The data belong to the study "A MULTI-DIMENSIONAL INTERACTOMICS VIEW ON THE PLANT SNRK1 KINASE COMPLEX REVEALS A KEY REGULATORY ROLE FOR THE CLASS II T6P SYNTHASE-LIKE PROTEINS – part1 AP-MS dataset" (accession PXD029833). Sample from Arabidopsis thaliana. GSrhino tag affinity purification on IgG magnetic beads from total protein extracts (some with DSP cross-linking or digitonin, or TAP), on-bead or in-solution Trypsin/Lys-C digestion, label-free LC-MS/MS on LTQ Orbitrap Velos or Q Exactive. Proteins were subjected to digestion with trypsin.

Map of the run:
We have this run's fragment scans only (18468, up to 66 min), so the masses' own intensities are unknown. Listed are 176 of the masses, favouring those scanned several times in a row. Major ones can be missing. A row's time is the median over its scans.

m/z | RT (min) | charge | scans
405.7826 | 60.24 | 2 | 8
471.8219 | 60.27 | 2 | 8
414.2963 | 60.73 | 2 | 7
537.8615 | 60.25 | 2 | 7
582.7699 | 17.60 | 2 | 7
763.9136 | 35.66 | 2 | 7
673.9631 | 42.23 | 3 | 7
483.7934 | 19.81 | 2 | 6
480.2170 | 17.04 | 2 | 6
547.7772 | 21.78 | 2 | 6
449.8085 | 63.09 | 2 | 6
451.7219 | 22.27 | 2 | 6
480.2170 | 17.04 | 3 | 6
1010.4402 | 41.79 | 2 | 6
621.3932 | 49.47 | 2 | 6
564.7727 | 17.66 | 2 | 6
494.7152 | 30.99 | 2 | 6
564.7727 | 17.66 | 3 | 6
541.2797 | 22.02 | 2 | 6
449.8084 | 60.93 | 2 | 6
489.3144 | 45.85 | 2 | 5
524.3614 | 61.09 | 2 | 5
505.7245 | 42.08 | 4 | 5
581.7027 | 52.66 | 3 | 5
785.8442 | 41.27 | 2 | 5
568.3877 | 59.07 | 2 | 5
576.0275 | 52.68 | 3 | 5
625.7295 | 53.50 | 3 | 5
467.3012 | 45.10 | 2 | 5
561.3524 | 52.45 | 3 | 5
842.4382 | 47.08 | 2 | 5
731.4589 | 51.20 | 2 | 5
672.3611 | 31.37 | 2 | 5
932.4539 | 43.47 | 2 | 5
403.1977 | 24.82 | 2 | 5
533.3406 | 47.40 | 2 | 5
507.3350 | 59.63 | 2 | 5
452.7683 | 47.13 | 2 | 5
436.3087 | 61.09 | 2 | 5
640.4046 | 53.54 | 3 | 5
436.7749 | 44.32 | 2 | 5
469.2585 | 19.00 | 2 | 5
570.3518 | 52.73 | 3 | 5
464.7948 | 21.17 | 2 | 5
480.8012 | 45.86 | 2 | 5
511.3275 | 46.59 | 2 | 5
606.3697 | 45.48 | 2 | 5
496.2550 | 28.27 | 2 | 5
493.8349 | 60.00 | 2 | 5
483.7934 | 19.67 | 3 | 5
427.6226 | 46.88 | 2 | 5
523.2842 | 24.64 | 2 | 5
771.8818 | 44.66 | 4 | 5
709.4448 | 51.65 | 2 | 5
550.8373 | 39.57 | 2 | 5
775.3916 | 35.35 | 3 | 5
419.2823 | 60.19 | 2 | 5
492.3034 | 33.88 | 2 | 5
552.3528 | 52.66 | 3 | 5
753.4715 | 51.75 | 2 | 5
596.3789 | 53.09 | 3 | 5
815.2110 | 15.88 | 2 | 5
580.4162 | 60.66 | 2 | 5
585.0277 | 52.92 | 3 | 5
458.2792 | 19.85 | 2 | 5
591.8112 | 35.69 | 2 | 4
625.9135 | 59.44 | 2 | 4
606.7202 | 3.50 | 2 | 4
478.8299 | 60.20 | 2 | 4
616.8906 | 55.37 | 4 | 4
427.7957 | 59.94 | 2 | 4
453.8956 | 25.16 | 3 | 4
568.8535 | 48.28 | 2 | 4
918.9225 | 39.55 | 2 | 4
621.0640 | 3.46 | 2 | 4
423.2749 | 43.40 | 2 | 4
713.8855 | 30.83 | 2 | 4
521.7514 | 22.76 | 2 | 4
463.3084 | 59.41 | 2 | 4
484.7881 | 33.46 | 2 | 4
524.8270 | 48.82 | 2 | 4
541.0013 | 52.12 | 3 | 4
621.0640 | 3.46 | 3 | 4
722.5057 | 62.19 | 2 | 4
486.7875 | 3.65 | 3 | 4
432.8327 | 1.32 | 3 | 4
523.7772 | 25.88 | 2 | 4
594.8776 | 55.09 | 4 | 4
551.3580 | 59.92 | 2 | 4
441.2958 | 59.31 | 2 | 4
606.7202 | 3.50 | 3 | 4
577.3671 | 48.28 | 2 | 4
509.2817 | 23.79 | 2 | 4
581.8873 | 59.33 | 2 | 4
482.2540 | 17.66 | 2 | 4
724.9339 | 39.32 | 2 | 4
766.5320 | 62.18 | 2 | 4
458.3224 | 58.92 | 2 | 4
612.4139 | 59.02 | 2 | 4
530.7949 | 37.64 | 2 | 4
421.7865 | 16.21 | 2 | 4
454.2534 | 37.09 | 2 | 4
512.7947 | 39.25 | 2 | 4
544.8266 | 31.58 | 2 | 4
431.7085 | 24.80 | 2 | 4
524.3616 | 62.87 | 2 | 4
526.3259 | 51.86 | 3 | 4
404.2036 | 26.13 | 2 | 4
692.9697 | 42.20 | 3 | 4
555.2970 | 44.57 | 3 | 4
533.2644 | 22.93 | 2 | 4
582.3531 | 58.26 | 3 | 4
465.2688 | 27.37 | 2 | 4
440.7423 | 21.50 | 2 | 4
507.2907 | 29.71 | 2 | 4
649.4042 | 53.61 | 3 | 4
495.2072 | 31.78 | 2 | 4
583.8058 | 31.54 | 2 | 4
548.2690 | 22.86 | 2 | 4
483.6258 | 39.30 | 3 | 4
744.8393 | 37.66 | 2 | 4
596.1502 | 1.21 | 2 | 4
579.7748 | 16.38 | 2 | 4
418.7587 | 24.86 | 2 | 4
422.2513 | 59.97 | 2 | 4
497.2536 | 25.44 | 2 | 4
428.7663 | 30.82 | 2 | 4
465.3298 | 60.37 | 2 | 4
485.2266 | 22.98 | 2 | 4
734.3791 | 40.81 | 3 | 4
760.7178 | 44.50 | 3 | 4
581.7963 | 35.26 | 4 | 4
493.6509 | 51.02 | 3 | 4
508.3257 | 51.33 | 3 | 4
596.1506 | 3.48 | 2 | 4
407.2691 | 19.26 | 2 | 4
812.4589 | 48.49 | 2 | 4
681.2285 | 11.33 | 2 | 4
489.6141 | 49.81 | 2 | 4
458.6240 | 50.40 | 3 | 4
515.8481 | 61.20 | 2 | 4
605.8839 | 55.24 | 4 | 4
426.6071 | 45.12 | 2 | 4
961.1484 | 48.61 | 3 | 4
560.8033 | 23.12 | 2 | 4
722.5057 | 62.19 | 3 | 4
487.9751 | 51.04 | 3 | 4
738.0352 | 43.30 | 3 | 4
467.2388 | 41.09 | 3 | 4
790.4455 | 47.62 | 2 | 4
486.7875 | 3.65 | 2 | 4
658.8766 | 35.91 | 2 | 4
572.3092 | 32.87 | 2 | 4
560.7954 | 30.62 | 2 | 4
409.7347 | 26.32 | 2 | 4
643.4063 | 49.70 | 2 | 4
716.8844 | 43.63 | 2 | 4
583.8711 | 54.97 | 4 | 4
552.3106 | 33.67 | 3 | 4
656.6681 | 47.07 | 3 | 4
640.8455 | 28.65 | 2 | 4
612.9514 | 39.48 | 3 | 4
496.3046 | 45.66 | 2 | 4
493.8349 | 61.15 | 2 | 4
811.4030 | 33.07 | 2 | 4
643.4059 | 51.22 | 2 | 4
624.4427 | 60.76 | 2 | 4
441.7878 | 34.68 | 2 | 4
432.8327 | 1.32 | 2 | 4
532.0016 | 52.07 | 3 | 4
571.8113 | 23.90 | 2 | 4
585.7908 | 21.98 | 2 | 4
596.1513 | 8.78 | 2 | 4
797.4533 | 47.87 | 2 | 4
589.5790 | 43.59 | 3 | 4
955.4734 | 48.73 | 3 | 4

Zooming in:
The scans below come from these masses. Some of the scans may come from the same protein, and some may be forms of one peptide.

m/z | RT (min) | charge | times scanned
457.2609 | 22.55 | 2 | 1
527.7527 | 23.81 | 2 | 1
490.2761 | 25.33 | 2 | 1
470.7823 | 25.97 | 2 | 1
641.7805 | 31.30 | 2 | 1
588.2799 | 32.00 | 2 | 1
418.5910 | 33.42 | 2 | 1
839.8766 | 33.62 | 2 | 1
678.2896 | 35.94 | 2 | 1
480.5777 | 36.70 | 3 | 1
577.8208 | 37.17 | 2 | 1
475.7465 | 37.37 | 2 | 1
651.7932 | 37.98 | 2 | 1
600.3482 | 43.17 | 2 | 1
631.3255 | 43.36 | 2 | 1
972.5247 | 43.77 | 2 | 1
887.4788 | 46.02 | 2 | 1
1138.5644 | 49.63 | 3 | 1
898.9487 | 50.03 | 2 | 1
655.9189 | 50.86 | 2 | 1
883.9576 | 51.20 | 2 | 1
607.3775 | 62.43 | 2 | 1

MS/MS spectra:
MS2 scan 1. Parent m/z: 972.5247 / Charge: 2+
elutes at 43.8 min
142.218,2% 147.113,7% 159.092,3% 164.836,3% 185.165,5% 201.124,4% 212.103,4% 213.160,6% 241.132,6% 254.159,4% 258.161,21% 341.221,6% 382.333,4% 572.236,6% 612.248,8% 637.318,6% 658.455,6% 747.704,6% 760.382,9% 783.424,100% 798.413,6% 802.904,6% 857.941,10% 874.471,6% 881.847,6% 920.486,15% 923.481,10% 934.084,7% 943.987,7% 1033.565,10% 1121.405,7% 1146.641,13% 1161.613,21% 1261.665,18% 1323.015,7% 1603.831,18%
Annotation: {"y1 +K": 147.113, "y7": 783.424, "y8 +H": 920.486, "y9 +L": 1033.565, "y10 +L": 1146.641, "y11 +D": 1261.665, "y14 +NDI": 1603.831, "b2 +VL": 213.160, "b3 +Q": 341.221, "b7": 798.413, "b10 +LLH": 1161.613, "y15-NH3++": 857.941, "a2": 185.165, "internal PPAELE": 637.318}
Sequence: VLQNDIDLLHPPAELEK
Confidence: confident, 99%
Alternative assignments: n/a

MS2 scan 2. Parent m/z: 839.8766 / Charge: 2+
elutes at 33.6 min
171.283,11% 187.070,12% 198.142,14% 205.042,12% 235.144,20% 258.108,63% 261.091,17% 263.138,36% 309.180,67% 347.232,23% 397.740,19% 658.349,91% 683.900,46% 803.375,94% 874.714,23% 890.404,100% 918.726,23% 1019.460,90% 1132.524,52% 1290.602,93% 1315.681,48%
Annotation: {"y3 +SIK": 347.232, "y7": 803.375, "y8 +S": 890.404, "y9 +E": 1019.460, "y10 +L": 1132.524, "y12 +GT": 1290.602, "b3 +AGE": 258.108, "internal GE": 187.070, "internal EM": 261.091}
Sequence: AGEMGTLESPDDESIK
Confidence: fairly confident, 90%
Alternative assignments: n/a

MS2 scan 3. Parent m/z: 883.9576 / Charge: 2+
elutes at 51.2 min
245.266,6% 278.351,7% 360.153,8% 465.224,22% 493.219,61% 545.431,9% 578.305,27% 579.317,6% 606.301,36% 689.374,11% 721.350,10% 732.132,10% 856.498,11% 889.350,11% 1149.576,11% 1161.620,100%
Annotation: {"y7": 689.374, "y11": 1161.620, "b4": 493.219, "b5 +L": 606.301, "b10": 1149.576, "a4": 465.224, "a5": 578.305, "internal PDF": 360.153}
Sequence: (pyro)-QPFHLPDFIAATGIEK
Confidence: fairly confident, 90%
Alternative assignments: n/a

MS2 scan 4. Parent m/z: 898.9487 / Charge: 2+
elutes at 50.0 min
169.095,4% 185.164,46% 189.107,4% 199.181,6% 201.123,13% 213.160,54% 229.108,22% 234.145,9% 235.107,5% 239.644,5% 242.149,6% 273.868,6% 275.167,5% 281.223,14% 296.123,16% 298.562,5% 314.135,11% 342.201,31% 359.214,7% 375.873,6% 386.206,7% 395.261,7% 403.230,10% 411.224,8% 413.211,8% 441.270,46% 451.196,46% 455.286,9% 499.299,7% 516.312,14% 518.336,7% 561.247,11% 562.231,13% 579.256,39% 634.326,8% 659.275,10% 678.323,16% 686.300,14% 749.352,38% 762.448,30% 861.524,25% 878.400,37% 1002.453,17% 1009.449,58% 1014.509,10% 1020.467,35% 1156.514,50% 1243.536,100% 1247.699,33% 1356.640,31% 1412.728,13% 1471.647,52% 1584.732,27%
Annotation: {"y2 +SK": 234.145, "y4 +GC(cam)": 451.196, "y5 +Q": 579.256, "y6 +V": 678.323, "y7 +A": 749.352, "y8 +E": 878.400, "y9 +M": 1009.449, "y10 +F": 1156.514, "y11 +S": 1243.536, "y12 +L": 1356.640, "y13 +D": 1471.647, "y14 +L": 1584.732, "b2 +VL": 213.160, "b4 +LD": 441.270, "y5-H2O": 561.247, "y5-NH3": 562.231, "a2": 185.164, "internal LS": 201.123, "internal SF": 235.107, "internal LLD": 342.201, "internal LLDL": 455.286}
Sequence: VLLDLSFMEAVQGC(cam)SK
Confidence: confident, 99%
Alternative assignments: n/a

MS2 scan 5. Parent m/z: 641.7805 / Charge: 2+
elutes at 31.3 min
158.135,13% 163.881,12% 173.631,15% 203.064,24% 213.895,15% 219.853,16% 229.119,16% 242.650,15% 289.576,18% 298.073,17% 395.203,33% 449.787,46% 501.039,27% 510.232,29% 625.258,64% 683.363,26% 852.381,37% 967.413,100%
Annotation: {"y3 +GYR": 395.203, "y4 +D": 510.232, "y5 +D": 625.258, "y7 +NL": 852.381, "y8 +D": 967.413, "b2 +SD": 203.064, "internal DI": 229.119}
Sequence: SDIDNLDDGYR
Confidence: confident, 99%
Alternative assignments: n/a

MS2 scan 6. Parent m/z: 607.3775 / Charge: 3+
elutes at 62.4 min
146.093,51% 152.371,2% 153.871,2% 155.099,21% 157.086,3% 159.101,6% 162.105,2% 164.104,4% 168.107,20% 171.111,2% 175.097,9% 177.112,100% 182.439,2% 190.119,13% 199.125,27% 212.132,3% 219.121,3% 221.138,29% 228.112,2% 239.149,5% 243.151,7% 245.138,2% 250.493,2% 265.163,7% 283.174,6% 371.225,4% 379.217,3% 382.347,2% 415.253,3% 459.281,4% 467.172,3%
Annotation: no assignments
Sequence: no confident match

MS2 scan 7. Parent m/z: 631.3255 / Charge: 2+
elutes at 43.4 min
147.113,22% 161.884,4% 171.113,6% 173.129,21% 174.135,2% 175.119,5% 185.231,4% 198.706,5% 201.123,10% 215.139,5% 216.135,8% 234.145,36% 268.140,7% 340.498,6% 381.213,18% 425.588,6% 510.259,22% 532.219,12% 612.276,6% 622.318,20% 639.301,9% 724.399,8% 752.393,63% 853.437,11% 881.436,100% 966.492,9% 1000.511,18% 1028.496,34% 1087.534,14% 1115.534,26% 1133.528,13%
Annotation: {"y1 +K": 147.113, "y2 +S": 234.145, "y3 +F": 381.213, "y5 +EE": 639.301, "b2 +(pyro)-QR": 268.140, "b6": 752.393, "b7 +E": 881.436, "b8 +F": 1028.496, "b9 +S": 1115.534, "y2-H2O": 216.135, "a6": 724.399, "a7": 853.437, "a8": 1000.511, "parent-H2O++": 622.318}
Sequence: (pyro)-QRELLEEFSK
Confidence: confident, 99%
Alternative assignments: n/a

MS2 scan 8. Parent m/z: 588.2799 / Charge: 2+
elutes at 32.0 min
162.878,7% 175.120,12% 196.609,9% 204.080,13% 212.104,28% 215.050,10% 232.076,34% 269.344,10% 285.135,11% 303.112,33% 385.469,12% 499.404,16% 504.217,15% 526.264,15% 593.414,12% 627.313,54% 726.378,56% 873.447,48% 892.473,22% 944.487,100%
Annotation: {"y1 +R": 175.120, "y4 +YTS": 526.264, "y5 +T": 627.313, "y6 +V": 726.378, "y7 +F": 873.447, "y8 +A": 944.487, "b2 +AC(cam)": 232.076, "b3 +A": 303.112, "a2": 204.080}
Sequence: AC(cam)AFVTYTSR
Confidence: confident, 99%
Alternative assignments: n/a

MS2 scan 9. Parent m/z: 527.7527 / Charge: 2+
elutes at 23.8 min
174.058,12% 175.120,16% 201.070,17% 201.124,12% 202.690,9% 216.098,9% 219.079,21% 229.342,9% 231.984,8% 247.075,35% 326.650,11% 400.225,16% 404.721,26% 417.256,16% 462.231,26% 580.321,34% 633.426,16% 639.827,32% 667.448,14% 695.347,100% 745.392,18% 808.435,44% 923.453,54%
Annotation: {"y1 +R": 175.120, "y3 +NK": 417.256, "y4 +Y": 580.321, "y5 +D": 695.347, "y6 +I": 808.435, "y6++": 404.721, "y7 +D": 923.453, "y7++": 462.231, "b2 +MD": 247.075, "y3-NH3": 400.225, "a2": 219.079}
Sequence: MDIDYNKR
Confidence: confident, 99%
Alternative assignments: n/a

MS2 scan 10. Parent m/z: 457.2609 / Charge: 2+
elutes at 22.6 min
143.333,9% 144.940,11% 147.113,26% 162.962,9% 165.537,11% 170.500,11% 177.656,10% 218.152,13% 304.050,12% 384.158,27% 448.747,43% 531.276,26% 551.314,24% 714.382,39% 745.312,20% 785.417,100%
Annotation: {"y1 +K": 147.113, "y2 +A": 218.152, "y5 +YGL": 551.314, "y6 +Y": 714.382, "y7 +A": 785.417, "parent-NH3++": 448.747, "internal YYG": 384.158}
Sequence: KAYYGLAK
Confidence: confident, 99%
Alternative assignments: n/a

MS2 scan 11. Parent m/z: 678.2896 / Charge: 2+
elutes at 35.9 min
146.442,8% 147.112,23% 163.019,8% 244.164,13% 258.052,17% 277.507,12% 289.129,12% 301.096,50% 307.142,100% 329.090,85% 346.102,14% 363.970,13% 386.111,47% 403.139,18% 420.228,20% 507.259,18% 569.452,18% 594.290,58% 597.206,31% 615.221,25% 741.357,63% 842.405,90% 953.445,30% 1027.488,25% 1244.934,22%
Annotation: {"y1 +K": 147.112, "y2 +C(cam)": 307.142, "y3 +I": 420.228, "y4 +S": 507.259, "y5 +S": 594.290, "y6 +F": 741.357, "y7 +T": 842.405, "y9 +GQ": 1027.488, "b3 +C(pyrocam)GG": 258.052, "b4 +A": 329.090, "b5 +G": 386.111, "b7 +QT": 615.221, "y8-NH3": 953.445, "b7-H2O": 597.206, "a4": 301.096}
Sequence: C(pyrocam)GGAGQTFSSIC(cam)K
Confidence: leaning, 70%
Alternative assignments: n/a

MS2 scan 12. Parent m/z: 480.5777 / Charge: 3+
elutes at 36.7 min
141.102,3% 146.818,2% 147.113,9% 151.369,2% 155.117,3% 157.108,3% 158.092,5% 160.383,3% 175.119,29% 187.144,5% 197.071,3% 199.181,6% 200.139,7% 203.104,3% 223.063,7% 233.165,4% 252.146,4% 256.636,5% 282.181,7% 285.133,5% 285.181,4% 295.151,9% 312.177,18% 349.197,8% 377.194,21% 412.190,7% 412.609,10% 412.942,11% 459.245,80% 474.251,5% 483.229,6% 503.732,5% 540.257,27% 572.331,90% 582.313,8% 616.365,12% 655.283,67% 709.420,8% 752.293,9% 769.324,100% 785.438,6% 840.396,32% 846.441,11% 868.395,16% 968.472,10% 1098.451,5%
Annotation: {"y1 +R": 175.119, "y2 +H": 312.177, "y3 +F": 459.245, "y4 +L": 572.331, "y6 +NV": 785.438, "b3 +RGY": 377.194, "b4 +Y": 540.257, "b5 +D": 655.283, "b6 +N": 769.324, "b7 +V": 868.395, "y1-H2O": 157.108, "y1-NH3": 158.092, "y2-NH3": 295.151, "b6-NH3": 752.293, "a3": 349.197, "a7": 840.396, "internal FH": 285.133}
Sequence: RGYYDNVLFHR
Confidence: confident, 99%
Alternative assignments: n/a

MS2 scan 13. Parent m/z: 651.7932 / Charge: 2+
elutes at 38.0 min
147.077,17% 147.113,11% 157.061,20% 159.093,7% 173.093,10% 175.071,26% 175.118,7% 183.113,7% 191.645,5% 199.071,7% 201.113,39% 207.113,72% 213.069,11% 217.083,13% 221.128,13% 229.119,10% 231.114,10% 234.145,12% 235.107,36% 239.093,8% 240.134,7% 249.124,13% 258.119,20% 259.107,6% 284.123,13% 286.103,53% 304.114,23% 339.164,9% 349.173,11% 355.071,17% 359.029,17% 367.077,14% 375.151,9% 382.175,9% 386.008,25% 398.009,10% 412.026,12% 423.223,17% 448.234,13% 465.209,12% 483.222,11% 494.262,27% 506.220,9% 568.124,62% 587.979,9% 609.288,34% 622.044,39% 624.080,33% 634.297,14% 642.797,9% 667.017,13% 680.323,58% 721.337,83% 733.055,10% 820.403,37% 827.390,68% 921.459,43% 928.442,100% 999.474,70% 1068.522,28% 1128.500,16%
Annotation: {"y1 +K": 147.113, "y3 +FE": 423.223, "y4 +A": 494.262, "y5 +D": 609.288, "y6 +A": 680.323, "y7 +F": 827.390, "y8 +T": 928.442, "y9 +A": 999.474, "b2 +SS": 175.071, "b3 +E": 304.114, "b4 +A": 375.151, "b2-H2O": 157.061, "b3-H2O": 286.103, "a2": 147.077, "parent-H2O++": 642.797}
Sequence: SSEATFADAFEK
Confidence: confident, 99%
Alternative assignments: n/a

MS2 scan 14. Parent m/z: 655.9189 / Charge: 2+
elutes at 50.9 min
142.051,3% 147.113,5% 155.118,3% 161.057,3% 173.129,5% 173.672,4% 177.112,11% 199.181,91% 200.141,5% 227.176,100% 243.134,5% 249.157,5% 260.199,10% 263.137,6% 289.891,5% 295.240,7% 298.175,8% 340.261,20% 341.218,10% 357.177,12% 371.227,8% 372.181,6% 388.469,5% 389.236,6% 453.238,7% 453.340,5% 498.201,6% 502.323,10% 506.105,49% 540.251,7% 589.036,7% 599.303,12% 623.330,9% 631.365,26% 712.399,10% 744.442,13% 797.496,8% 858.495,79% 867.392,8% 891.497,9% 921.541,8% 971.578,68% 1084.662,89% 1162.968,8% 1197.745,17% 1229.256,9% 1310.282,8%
Annotation: {"y1 +K": 147.113, "y2 +L": 260.199, "y3 +E": 389.236, "y4 +L": 502.323, "y5 +E": 631.365, "y6 +I": 744.442, "y7 +N": 858.495, "y8 +L": 971.578, "y9 +L": 1084.662, "y10 +L": 1197.745, "b2 +IL": 227.176, "b3 +L": 340.261, "b4 +L": 453.340, "y3-H2O": 371.227, "a2": 199.181, "internal IE": 243.134, "internal LLN": 341.218, "internal NIE": 357.177}
Sequence: ILLLNIELELK
Confidence: confident, 99%
Alternative assignments: n/a

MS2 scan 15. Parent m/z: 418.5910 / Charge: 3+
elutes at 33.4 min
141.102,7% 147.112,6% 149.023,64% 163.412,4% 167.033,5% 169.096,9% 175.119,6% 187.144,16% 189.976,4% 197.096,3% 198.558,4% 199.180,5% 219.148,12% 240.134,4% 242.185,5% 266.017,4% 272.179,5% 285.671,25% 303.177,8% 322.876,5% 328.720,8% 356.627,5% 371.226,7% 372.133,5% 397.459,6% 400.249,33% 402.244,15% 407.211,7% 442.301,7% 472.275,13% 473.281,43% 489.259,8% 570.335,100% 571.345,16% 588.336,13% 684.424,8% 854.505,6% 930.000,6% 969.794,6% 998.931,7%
Annotation: {"y1 +R": 175.119, "y2 +Q": 303.177, "y3 +V": 402.244, "y4 +A": 473.281, "y5 +P": 570.335, "y5++": 285.671, "b4": 472.275, "b5 +V": 571.345, "b6 +L": 684.424, "a2": 187.144, "internal PA-CO": 141.102, "internal PA": 169.096, "internal IK": 242.185, "internal IKE": 371.226}
Sequence: TIKEVLPAVQR
Confidence: confident, 99%
Alternative assignments: n/a

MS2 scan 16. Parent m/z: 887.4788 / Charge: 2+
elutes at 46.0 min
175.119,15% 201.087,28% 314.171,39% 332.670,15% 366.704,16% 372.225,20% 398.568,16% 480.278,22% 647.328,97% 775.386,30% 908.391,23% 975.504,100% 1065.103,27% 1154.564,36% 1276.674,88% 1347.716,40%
Annotation: {"y1 +R": 175.119, "y5": 647.328, "y6 +Q": 775.386, "y8 +SL": 975.504, "y11 +STL": 1276.674, "y12 +A": 1347.716, "b2 +EA": 201.087, "b3 +L": 314.171, "b5-H2O": 480.278}
Sequence: EALLASTLSLQPNFNR
Confidence: confident, 99%
Alternative assignments: n/a

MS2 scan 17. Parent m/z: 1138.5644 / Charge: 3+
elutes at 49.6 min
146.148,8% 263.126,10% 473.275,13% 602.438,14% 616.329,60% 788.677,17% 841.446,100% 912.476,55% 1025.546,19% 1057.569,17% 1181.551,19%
Annotation: {"y6": 616.329, "y8 +PQ": 841.446, "y9 +A": 912.476, "y10 +L": 1025.546, "b13": 1181.551}
Sequence: HTGAGILSMANAGPNTN(deam)GSQFFITLAPQPSLDGK
Confidence: tentative, 45%
Alternative assignments: HTGAGILSMANAGPN(deam)TNGSQFFITLAPQPSLDGK (doubtful, 10%)

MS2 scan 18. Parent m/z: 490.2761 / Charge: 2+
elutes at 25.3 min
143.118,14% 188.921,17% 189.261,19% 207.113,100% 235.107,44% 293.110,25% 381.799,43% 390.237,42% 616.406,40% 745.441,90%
Annotation: {"y3 +KDK": 390.237, "y5 +IL": 616.406, "y6 +E": 745.441, "b2 +AY": 235.107, "a2": 207.113}
Sequence: AYEILKDK
Confidence: leaning, 75%
Alternative assignments: n/a

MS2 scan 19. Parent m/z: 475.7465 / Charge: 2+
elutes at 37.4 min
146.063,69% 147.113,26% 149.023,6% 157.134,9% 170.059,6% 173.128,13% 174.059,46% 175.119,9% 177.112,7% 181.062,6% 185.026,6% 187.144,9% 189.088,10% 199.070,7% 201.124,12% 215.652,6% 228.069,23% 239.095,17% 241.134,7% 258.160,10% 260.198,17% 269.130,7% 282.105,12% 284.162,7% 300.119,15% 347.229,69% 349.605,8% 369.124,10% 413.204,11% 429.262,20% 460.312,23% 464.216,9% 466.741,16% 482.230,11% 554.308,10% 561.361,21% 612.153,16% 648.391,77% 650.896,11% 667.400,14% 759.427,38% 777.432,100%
Annotation: {"y1 +K": 147.113, "y2 +L": 260.198, "y3 +S": 347.229, "y4 +I": 460.312, "y5 +T": 561.361, "y6 +S": 648.391, "y7 +E": 777.432, "b1 +(ac)-M": 174.059, "y7-H2O": 759.427, "a1": 146.063, "parent-H2O++": 466.741, "internal IS-CO": 173.128, "internal ST": 189.088, "internal IS": 201.124}
Sequence: (ac)-MESTISLK
Confidence: confident, 99%
Alternative assignments: n/a

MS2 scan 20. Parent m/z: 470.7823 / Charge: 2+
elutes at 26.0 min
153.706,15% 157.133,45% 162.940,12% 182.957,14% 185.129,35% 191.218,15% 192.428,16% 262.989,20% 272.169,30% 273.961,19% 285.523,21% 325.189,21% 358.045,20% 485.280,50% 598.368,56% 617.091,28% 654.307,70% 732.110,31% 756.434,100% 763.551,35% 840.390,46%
Annotation: {"y2 +PR": 272.169, "y4 +VN": 485.280, "y5 +I": 598.368, "y7 +SA": 756.434, "b2 +LA": 185.129, "b4-H2O": 325.189, "a2": 157.133}
Sequence: LASAIVNPR
Confidence: confident, 98%
Alternative assignments: n/a

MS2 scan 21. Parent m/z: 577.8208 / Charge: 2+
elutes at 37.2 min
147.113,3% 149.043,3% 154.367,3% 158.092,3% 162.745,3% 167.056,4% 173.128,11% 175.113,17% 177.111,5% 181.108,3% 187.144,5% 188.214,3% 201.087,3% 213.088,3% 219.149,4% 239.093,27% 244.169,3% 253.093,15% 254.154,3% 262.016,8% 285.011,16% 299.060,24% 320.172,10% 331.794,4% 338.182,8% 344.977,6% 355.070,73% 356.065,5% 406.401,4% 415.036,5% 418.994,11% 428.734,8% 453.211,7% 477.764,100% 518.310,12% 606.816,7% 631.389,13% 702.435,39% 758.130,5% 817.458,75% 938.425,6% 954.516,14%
Annotation: {"y4": 518.310, "y5 +I": 631.389, "y6 +A": 702.435, "y7 +D": 817.458, "y8 +H": 954.516, "y8++": 477.764, "b3 +SLH": 338.182, "b4 +D": 453.211, "y1-NH3": 158.092, "b3-H2O": 320.172, "a2": 173.128, "internal HD": 253.093}
Sequence: SLHDAIMIVR
Confidence: confident, 99%
Alternative assignments: n/a

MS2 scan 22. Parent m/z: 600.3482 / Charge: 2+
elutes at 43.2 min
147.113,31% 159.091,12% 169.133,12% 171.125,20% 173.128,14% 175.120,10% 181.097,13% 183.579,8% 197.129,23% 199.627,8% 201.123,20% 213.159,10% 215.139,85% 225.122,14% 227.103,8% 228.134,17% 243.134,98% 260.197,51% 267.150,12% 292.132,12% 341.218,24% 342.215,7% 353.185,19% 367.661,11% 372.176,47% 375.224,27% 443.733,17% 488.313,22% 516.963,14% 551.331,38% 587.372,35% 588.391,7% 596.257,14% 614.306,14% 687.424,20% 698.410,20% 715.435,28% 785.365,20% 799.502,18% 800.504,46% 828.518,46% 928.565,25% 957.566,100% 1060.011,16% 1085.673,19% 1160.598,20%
Annotation: {"y1 +K": 147.113, "y2 +I": 260.197, "y3 +D": 375.224, "y4 +L": 488.313, "y5 +V": 587.372, "y6 +Q": 715.435, "y7 +L": 828.518, "y8 +E": 957.566, "b2 +LE": 243.134, "b3 +E": 372.176, "y6-NH3": 698.410, "b2-H2O": 225.122, "a2": 215.139, "internal VL": 213.159, "internal QV": 228.134, "internal LQV": 341.218}
Sequence: LEELQVLDIK
Confidence: confident, 99%
Alternative assignments: n/a

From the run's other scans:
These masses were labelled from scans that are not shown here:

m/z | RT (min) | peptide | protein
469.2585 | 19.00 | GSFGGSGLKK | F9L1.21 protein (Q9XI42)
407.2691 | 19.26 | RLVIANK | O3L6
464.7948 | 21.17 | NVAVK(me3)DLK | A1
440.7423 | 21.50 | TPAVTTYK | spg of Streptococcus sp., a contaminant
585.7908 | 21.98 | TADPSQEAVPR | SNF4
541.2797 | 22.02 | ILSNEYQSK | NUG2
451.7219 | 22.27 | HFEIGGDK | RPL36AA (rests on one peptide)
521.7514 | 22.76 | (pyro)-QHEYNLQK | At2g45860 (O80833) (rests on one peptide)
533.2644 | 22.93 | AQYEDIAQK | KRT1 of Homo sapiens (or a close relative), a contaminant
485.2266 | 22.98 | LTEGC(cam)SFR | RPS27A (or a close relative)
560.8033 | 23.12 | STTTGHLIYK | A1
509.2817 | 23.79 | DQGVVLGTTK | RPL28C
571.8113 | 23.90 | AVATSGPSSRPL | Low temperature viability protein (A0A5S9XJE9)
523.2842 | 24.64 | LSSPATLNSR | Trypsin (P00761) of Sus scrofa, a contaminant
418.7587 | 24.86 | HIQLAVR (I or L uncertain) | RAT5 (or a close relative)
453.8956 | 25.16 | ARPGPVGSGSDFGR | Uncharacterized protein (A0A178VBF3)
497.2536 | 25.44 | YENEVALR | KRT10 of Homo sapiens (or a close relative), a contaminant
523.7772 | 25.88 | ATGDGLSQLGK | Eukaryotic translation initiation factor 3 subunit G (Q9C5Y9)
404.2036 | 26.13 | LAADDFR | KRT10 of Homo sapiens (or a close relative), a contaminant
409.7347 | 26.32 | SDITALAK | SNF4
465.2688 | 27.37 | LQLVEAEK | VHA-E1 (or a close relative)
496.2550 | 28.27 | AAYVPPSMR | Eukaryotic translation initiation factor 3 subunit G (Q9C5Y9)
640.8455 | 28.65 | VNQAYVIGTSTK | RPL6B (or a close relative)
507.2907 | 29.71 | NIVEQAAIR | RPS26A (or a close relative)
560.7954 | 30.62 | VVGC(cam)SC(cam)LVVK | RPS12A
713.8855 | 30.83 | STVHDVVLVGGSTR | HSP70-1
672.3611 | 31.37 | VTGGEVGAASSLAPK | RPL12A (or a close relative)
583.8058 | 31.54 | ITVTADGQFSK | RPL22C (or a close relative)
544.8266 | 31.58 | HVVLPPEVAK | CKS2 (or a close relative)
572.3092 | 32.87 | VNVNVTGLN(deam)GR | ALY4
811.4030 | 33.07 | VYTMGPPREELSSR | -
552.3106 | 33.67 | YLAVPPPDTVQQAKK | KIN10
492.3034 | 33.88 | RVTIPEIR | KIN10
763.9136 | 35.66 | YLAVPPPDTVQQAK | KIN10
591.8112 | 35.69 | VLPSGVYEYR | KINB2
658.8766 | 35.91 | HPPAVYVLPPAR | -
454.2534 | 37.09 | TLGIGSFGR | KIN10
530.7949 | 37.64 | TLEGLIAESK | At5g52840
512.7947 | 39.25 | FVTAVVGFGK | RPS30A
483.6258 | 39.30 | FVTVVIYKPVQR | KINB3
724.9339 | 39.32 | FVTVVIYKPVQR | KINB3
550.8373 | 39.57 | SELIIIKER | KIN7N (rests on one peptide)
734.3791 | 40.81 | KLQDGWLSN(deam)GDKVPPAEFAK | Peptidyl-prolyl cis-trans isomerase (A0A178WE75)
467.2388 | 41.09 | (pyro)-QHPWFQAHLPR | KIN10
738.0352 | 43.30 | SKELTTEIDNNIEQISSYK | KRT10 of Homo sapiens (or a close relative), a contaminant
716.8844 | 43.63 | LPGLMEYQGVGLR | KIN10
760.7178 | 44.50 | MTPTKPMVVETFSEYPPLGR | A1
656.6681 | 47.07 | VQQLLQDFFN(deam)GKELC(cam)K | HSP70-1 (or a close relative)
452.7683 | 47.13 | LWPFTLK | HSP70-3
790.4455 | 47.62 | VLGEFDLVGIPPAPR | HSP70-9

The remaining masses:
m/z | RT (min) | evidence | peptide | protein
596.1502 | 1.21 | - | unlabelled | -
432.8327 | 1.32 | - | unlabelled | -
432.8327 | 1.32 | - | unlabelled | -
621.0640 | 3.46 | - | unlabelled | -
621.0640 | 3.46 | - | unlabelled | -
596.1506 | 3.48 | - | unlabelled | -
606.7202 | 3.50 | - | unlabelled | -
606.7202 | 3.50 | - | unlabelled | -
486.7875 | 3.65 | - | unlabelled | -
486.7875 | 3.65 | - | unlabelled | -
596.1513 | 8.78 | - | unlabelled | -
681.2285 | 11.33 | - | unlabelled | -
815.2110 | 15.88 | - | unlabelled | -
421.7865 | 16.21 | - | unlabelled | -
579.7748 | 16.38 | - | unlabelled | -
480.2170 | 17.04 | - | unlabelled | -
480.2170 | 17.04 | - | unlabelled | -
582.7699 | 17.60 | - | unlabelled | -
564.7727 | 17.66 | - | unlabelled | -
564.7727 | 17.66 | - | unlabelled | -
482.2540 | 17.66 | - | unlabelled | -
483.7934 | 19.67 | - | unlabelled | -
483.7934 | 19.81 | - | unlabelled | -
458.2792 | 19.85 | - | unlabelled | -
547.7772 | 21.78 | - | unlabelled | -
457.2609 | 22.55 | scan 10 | KAYYGLAK | GFA2
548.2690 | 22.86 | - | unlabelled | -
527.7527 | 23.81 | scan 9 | MDIDYNKR | hypothetical protein (A0A7G2ECG8)
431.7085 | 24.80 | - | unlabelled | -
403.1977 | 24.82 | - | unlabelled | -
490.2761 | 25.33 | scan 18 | AYEILKDK (uncertain) | GFA2, if the peptide is right
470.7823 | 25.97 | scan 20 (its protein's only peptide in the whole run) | LASAIVNPR | At1g27050 (rests on one peptide)
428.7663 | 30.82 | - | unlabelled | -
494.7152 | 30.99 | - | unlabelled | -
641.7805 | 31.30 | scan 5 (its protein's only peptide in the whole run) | SDIDNLDDGYR | WRKY48 (rests on one peptide)
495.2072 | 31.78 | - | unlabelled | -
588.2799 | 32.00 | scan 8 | AC(cam)AFVTYTSR | At1g07360
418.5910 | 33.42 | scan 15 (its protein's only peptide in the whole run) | TIKEVLPAVQR | PFD2 (rests on one peptide)
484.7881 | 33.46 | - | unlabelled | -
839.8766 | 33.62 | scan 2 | AGEMGTLESPDDESIK | At1g07360
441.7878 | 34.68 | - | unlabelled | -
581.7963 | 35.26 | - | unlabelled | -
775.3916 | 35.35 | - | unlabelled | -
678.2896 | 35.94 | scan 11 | C(pyrocam)GGAGQTFSSIC(cam)K (uncertain) | GFA2, if the peptide is right
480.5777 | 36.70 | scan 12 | RGYYDNVLFHR | CYP18-2
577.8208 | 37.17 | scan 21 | SLHDAIMIVR | CCT7
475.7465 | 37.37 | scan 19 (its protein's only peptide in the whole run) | (ac)-MESTISLK | TOM7-1 (rests on one peptide)
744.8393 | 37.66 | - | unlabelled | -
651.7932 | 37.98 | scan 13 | SSEATFADAFEK | SEC-C motif protein (Q681W7)
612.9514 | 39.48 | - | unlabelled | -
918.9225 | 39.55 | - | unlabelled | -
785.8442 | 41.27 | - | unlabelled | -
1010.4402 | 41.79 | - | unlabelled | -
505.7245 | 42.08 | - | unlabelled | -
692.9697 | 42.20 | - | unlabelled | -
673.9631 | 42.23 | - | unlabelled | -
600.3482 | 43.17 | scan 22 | LEELQVLDIK | DDB1A (or a close relative)
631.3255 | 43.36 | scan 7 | (pyro)-QRELLEEFSK | GFA2
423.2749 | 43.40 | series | likely a PEG-type polymer or detergent, one of a series with steps of C2H4O | -
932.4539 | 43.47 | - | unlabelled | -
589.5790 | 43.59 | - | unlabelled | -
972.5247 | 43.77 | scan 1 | VLQNDIDLLHPPAELEK | a variant or close relative of RPS27A
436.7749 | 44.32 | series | likely a PEG-type polymer or detergent, one of a series with steps of C2H4O | -
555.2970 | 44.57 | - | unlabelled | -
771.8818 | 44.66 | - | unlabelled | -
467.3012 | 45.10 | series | likely a PEG-type polymer or detergent, one of a series with steps of C2H4O | -
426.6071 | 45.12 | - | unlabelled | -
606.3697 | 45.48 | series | likely a PEG-type polymer or detergent, one of a series with steps of C2H4O | -
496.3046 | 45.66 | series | likely a PEG-type polymer or detergent, one of a series with steps of C2H4O | -
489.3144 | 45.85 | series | likely a PEG-type polymer or detergent, one of a series with steps of C2H4O | -
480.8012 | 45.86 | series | likely a PEG-type polymer or detergent, one of a series with steps of C2H4O | -
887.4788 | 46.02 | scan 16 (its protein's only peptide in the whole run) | EALLASTLSLQPNFNR | Uncharacterized protein (Q8L937) (rests on one peptide)
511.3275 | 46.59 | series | likely a PEG-type polymer or detergent, one of a series with steps of C2H4O | -
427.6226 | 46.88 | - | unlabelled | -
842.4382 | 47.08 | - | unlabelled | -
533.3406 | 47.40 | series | likely a PEG-type polymer or detergent, one of a series with steps of C2H4O | -
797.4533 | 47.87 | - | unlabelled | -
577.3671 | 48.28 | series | likely a PEG-type polymer or detergent, one of a series with steps of C2H4O | -
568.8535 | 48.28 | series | likely a PEG-type polymer or detergent, one of a series with steps of C2H4O | -
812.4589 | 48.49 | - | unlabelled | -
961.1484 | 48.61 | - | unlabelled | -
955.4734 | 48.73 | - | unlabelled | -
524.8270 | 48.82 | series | likely a PEG-type polymer or detergent, one of a series with steps of C2H4O | -
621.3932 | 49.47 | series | likely a PEG-type polymer or detergent, one of a series with steps of C2H4O | -
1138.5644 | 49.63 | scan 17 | HTGAGILSMANAGPNTN(deam)GSQFFITLAPQPSLDGK (only a guess) | CYP18-2, if the peptide is right
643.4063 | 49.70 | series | likely a PEG-type polymer or detergent, one of a series with steps of C2H4O | -
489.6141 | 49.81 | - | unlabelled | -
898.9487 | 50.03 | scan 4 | VLLDLSFMEAVQGC(cam)SK | GFA2
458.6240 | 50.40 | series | likely a PEG-type polymer or detergent, one of a series with steps of C2H4O | -
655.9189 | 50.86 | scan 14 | ILLLNIELELK | CCT7
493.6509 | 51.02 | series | likely a PEG-type polymer or detergent, one of a series with steps of C2H4O | -
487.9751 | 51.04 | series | likely a PEG-type polymer or detergent, one of a series with steps of C2H4O | -
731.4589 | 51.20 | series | likely a PEG-type polymer or detergent, one of a series with steps of C2H4O | -
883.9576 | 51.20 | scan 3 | (pyro)-QPFHLPDFIAATGIEK | F17L22.120
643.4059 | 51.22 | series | likely a PEG-type polymer or detergent, one of a series with steps of C2H4O | -
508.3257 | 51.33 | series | likely a PEG-type polymer or detergent, one of a series with steps of C2H4O | -
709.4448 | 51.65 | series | likely a PEG-type polymer or detergent, one of a series with steps of C2H4O | -
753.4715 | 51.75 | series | likely a PEG-type polymer or detergent, one of a series with steps of C2H4O | -
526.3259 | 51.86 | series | likely a PEG-type polymer or detergent, one of a series with steps of C2H4O | -
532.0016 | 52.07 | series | likely a PEG-type polymer or detergent, one of a series with steps of C2H4O | -
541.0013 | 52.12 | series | likely a PEG-type polymer or detergent, one of a series with steps of C2H4O | -
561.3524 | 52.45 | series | likely a PEG-type polymer or detergent, one of a series with steps of C2H4O | -
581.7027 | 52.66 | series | likely a PEG-type polymer or detergent, one of a series with steps of C2H4O | -
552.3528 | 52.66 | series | likely a PEG-type polymer or detergent, one of a series with steps of C2H4O | -
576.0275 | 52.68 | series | likely a PEG-type polymer or detergent, one of a series with steps of C2H4O | -
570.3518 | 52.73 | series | likely a PEG-type polymer or detergent, one of a series with steps of C2H4O | -
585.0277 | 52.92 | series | likely a PEG-type polymer or detergent, one of a series with steps of C2H4O | -
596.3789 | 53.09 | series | likely a PEG-type polymer or detergent, one of a series with steps of C2H4O | -
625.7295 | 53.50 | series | likely a PEG-type polymer or detergent, one of a series with steps of C2H4O | -
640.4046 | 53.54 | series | likely a PEG-type polymer or detergent, one of a series with steps of C2H4O | -
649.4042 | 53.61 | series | likely a PEG-type polymer or detergent, one of a series with steps of C2H4O | -
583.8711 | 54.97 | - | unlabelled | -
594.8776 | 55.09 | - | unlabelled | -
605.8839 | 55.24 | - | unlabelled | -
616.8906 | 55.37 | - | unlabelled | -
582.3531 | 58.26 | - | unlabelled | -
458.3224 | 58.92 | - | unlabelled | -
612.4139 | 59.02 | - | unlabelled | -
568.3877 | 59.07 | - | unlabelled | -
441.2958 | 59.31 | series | likely a PEG-type polymer or detergent, one of a series with steps of C2H4O | -
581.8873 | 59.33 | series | likely a PEG-type polymer or detergent, one of a series with steps of C2H4O | -
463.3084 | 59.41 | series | likely a PEG-type polymer or detergent, one of a series with steps of C2H4O | -
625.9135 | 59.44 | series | likely a PEG-type polymer or detergent, one of a series with steps of C2H4O | -
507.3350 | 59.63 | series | likely a PEG-type polymer or detergent, one of a series with steps of C2H4O | -
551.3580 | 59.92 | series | likely a PEG-type polymer or detergent, one of a series with steps of C2H4O | -
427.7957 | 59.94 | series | likely a PEG-type polymer or detergent, one of a series with steps of C2H4O | -
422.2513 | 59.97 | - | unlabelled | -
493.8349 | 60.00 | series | likely a PEG-type polymer or detergent, one of a series with steps of C2H4O | -
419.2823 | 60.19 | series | likely a PEG-type polymer or detergent, one of a series with steps of C2H4O | -
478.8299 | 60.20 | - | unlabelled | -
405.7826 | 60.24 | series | likely a PEG-type polymer or detergent, one of a series with steps of C2H4O | -
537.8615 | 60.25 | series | likely a PEG-type polymer or detergent, one of a series with steps of C2H4O | -
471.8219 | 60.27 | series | likely a PEG-type polymer or detergent, one of a series with steps of C2H4O | -
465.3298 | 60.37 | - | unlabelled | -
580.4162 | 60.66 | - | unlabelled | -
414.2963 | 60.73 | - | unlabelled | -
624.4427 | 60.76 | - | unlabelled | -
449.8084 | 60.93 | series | likely a PEG-type polymer or detergent, one of a series with steps of C2H4O | -
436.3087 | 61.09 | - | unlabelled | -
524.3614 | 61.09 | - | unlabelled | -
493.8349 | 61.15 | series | likely a PEG-type polymer or detergent, one of a series with steps of C2H4O | -
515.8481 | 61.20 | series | likely a PEG-type polymer or detergent, one of a series with steps of C2H4O | -
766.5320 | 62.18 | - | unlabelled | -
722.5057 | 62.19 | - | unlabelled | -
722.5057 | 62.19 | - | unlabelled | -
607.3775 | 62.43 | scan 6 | unlabelled | -
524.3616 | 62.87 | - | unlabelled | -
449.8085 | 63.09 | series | likely a PEG-type polymer or detergent, one of a series with steps of C2H4O | -

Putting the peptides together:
- Scans 2 and 8: 2 peptides of Zinc finger CCCH domain-containing protein 4 (At1g07360, Q9LNV5). These scans cover residues 213-228 and 264-273 of its 481 residues.
- Scans 4, 7 and 10: 3 peptides of Chaperone protein dnaJ GFA2, mitochondrial (GFA2, Q8GWW8). These scans cover residues 112-119, 213-228 and 431-440 of its 456 residues. Scans 11 and 18 may belong here too.
- Scans 14 and 21: 2 peptides of T-complex protein 1 subunit eta (CCT7, Q9SF16). These scans cover residues 240-250 and 391-400 of its 557 residues.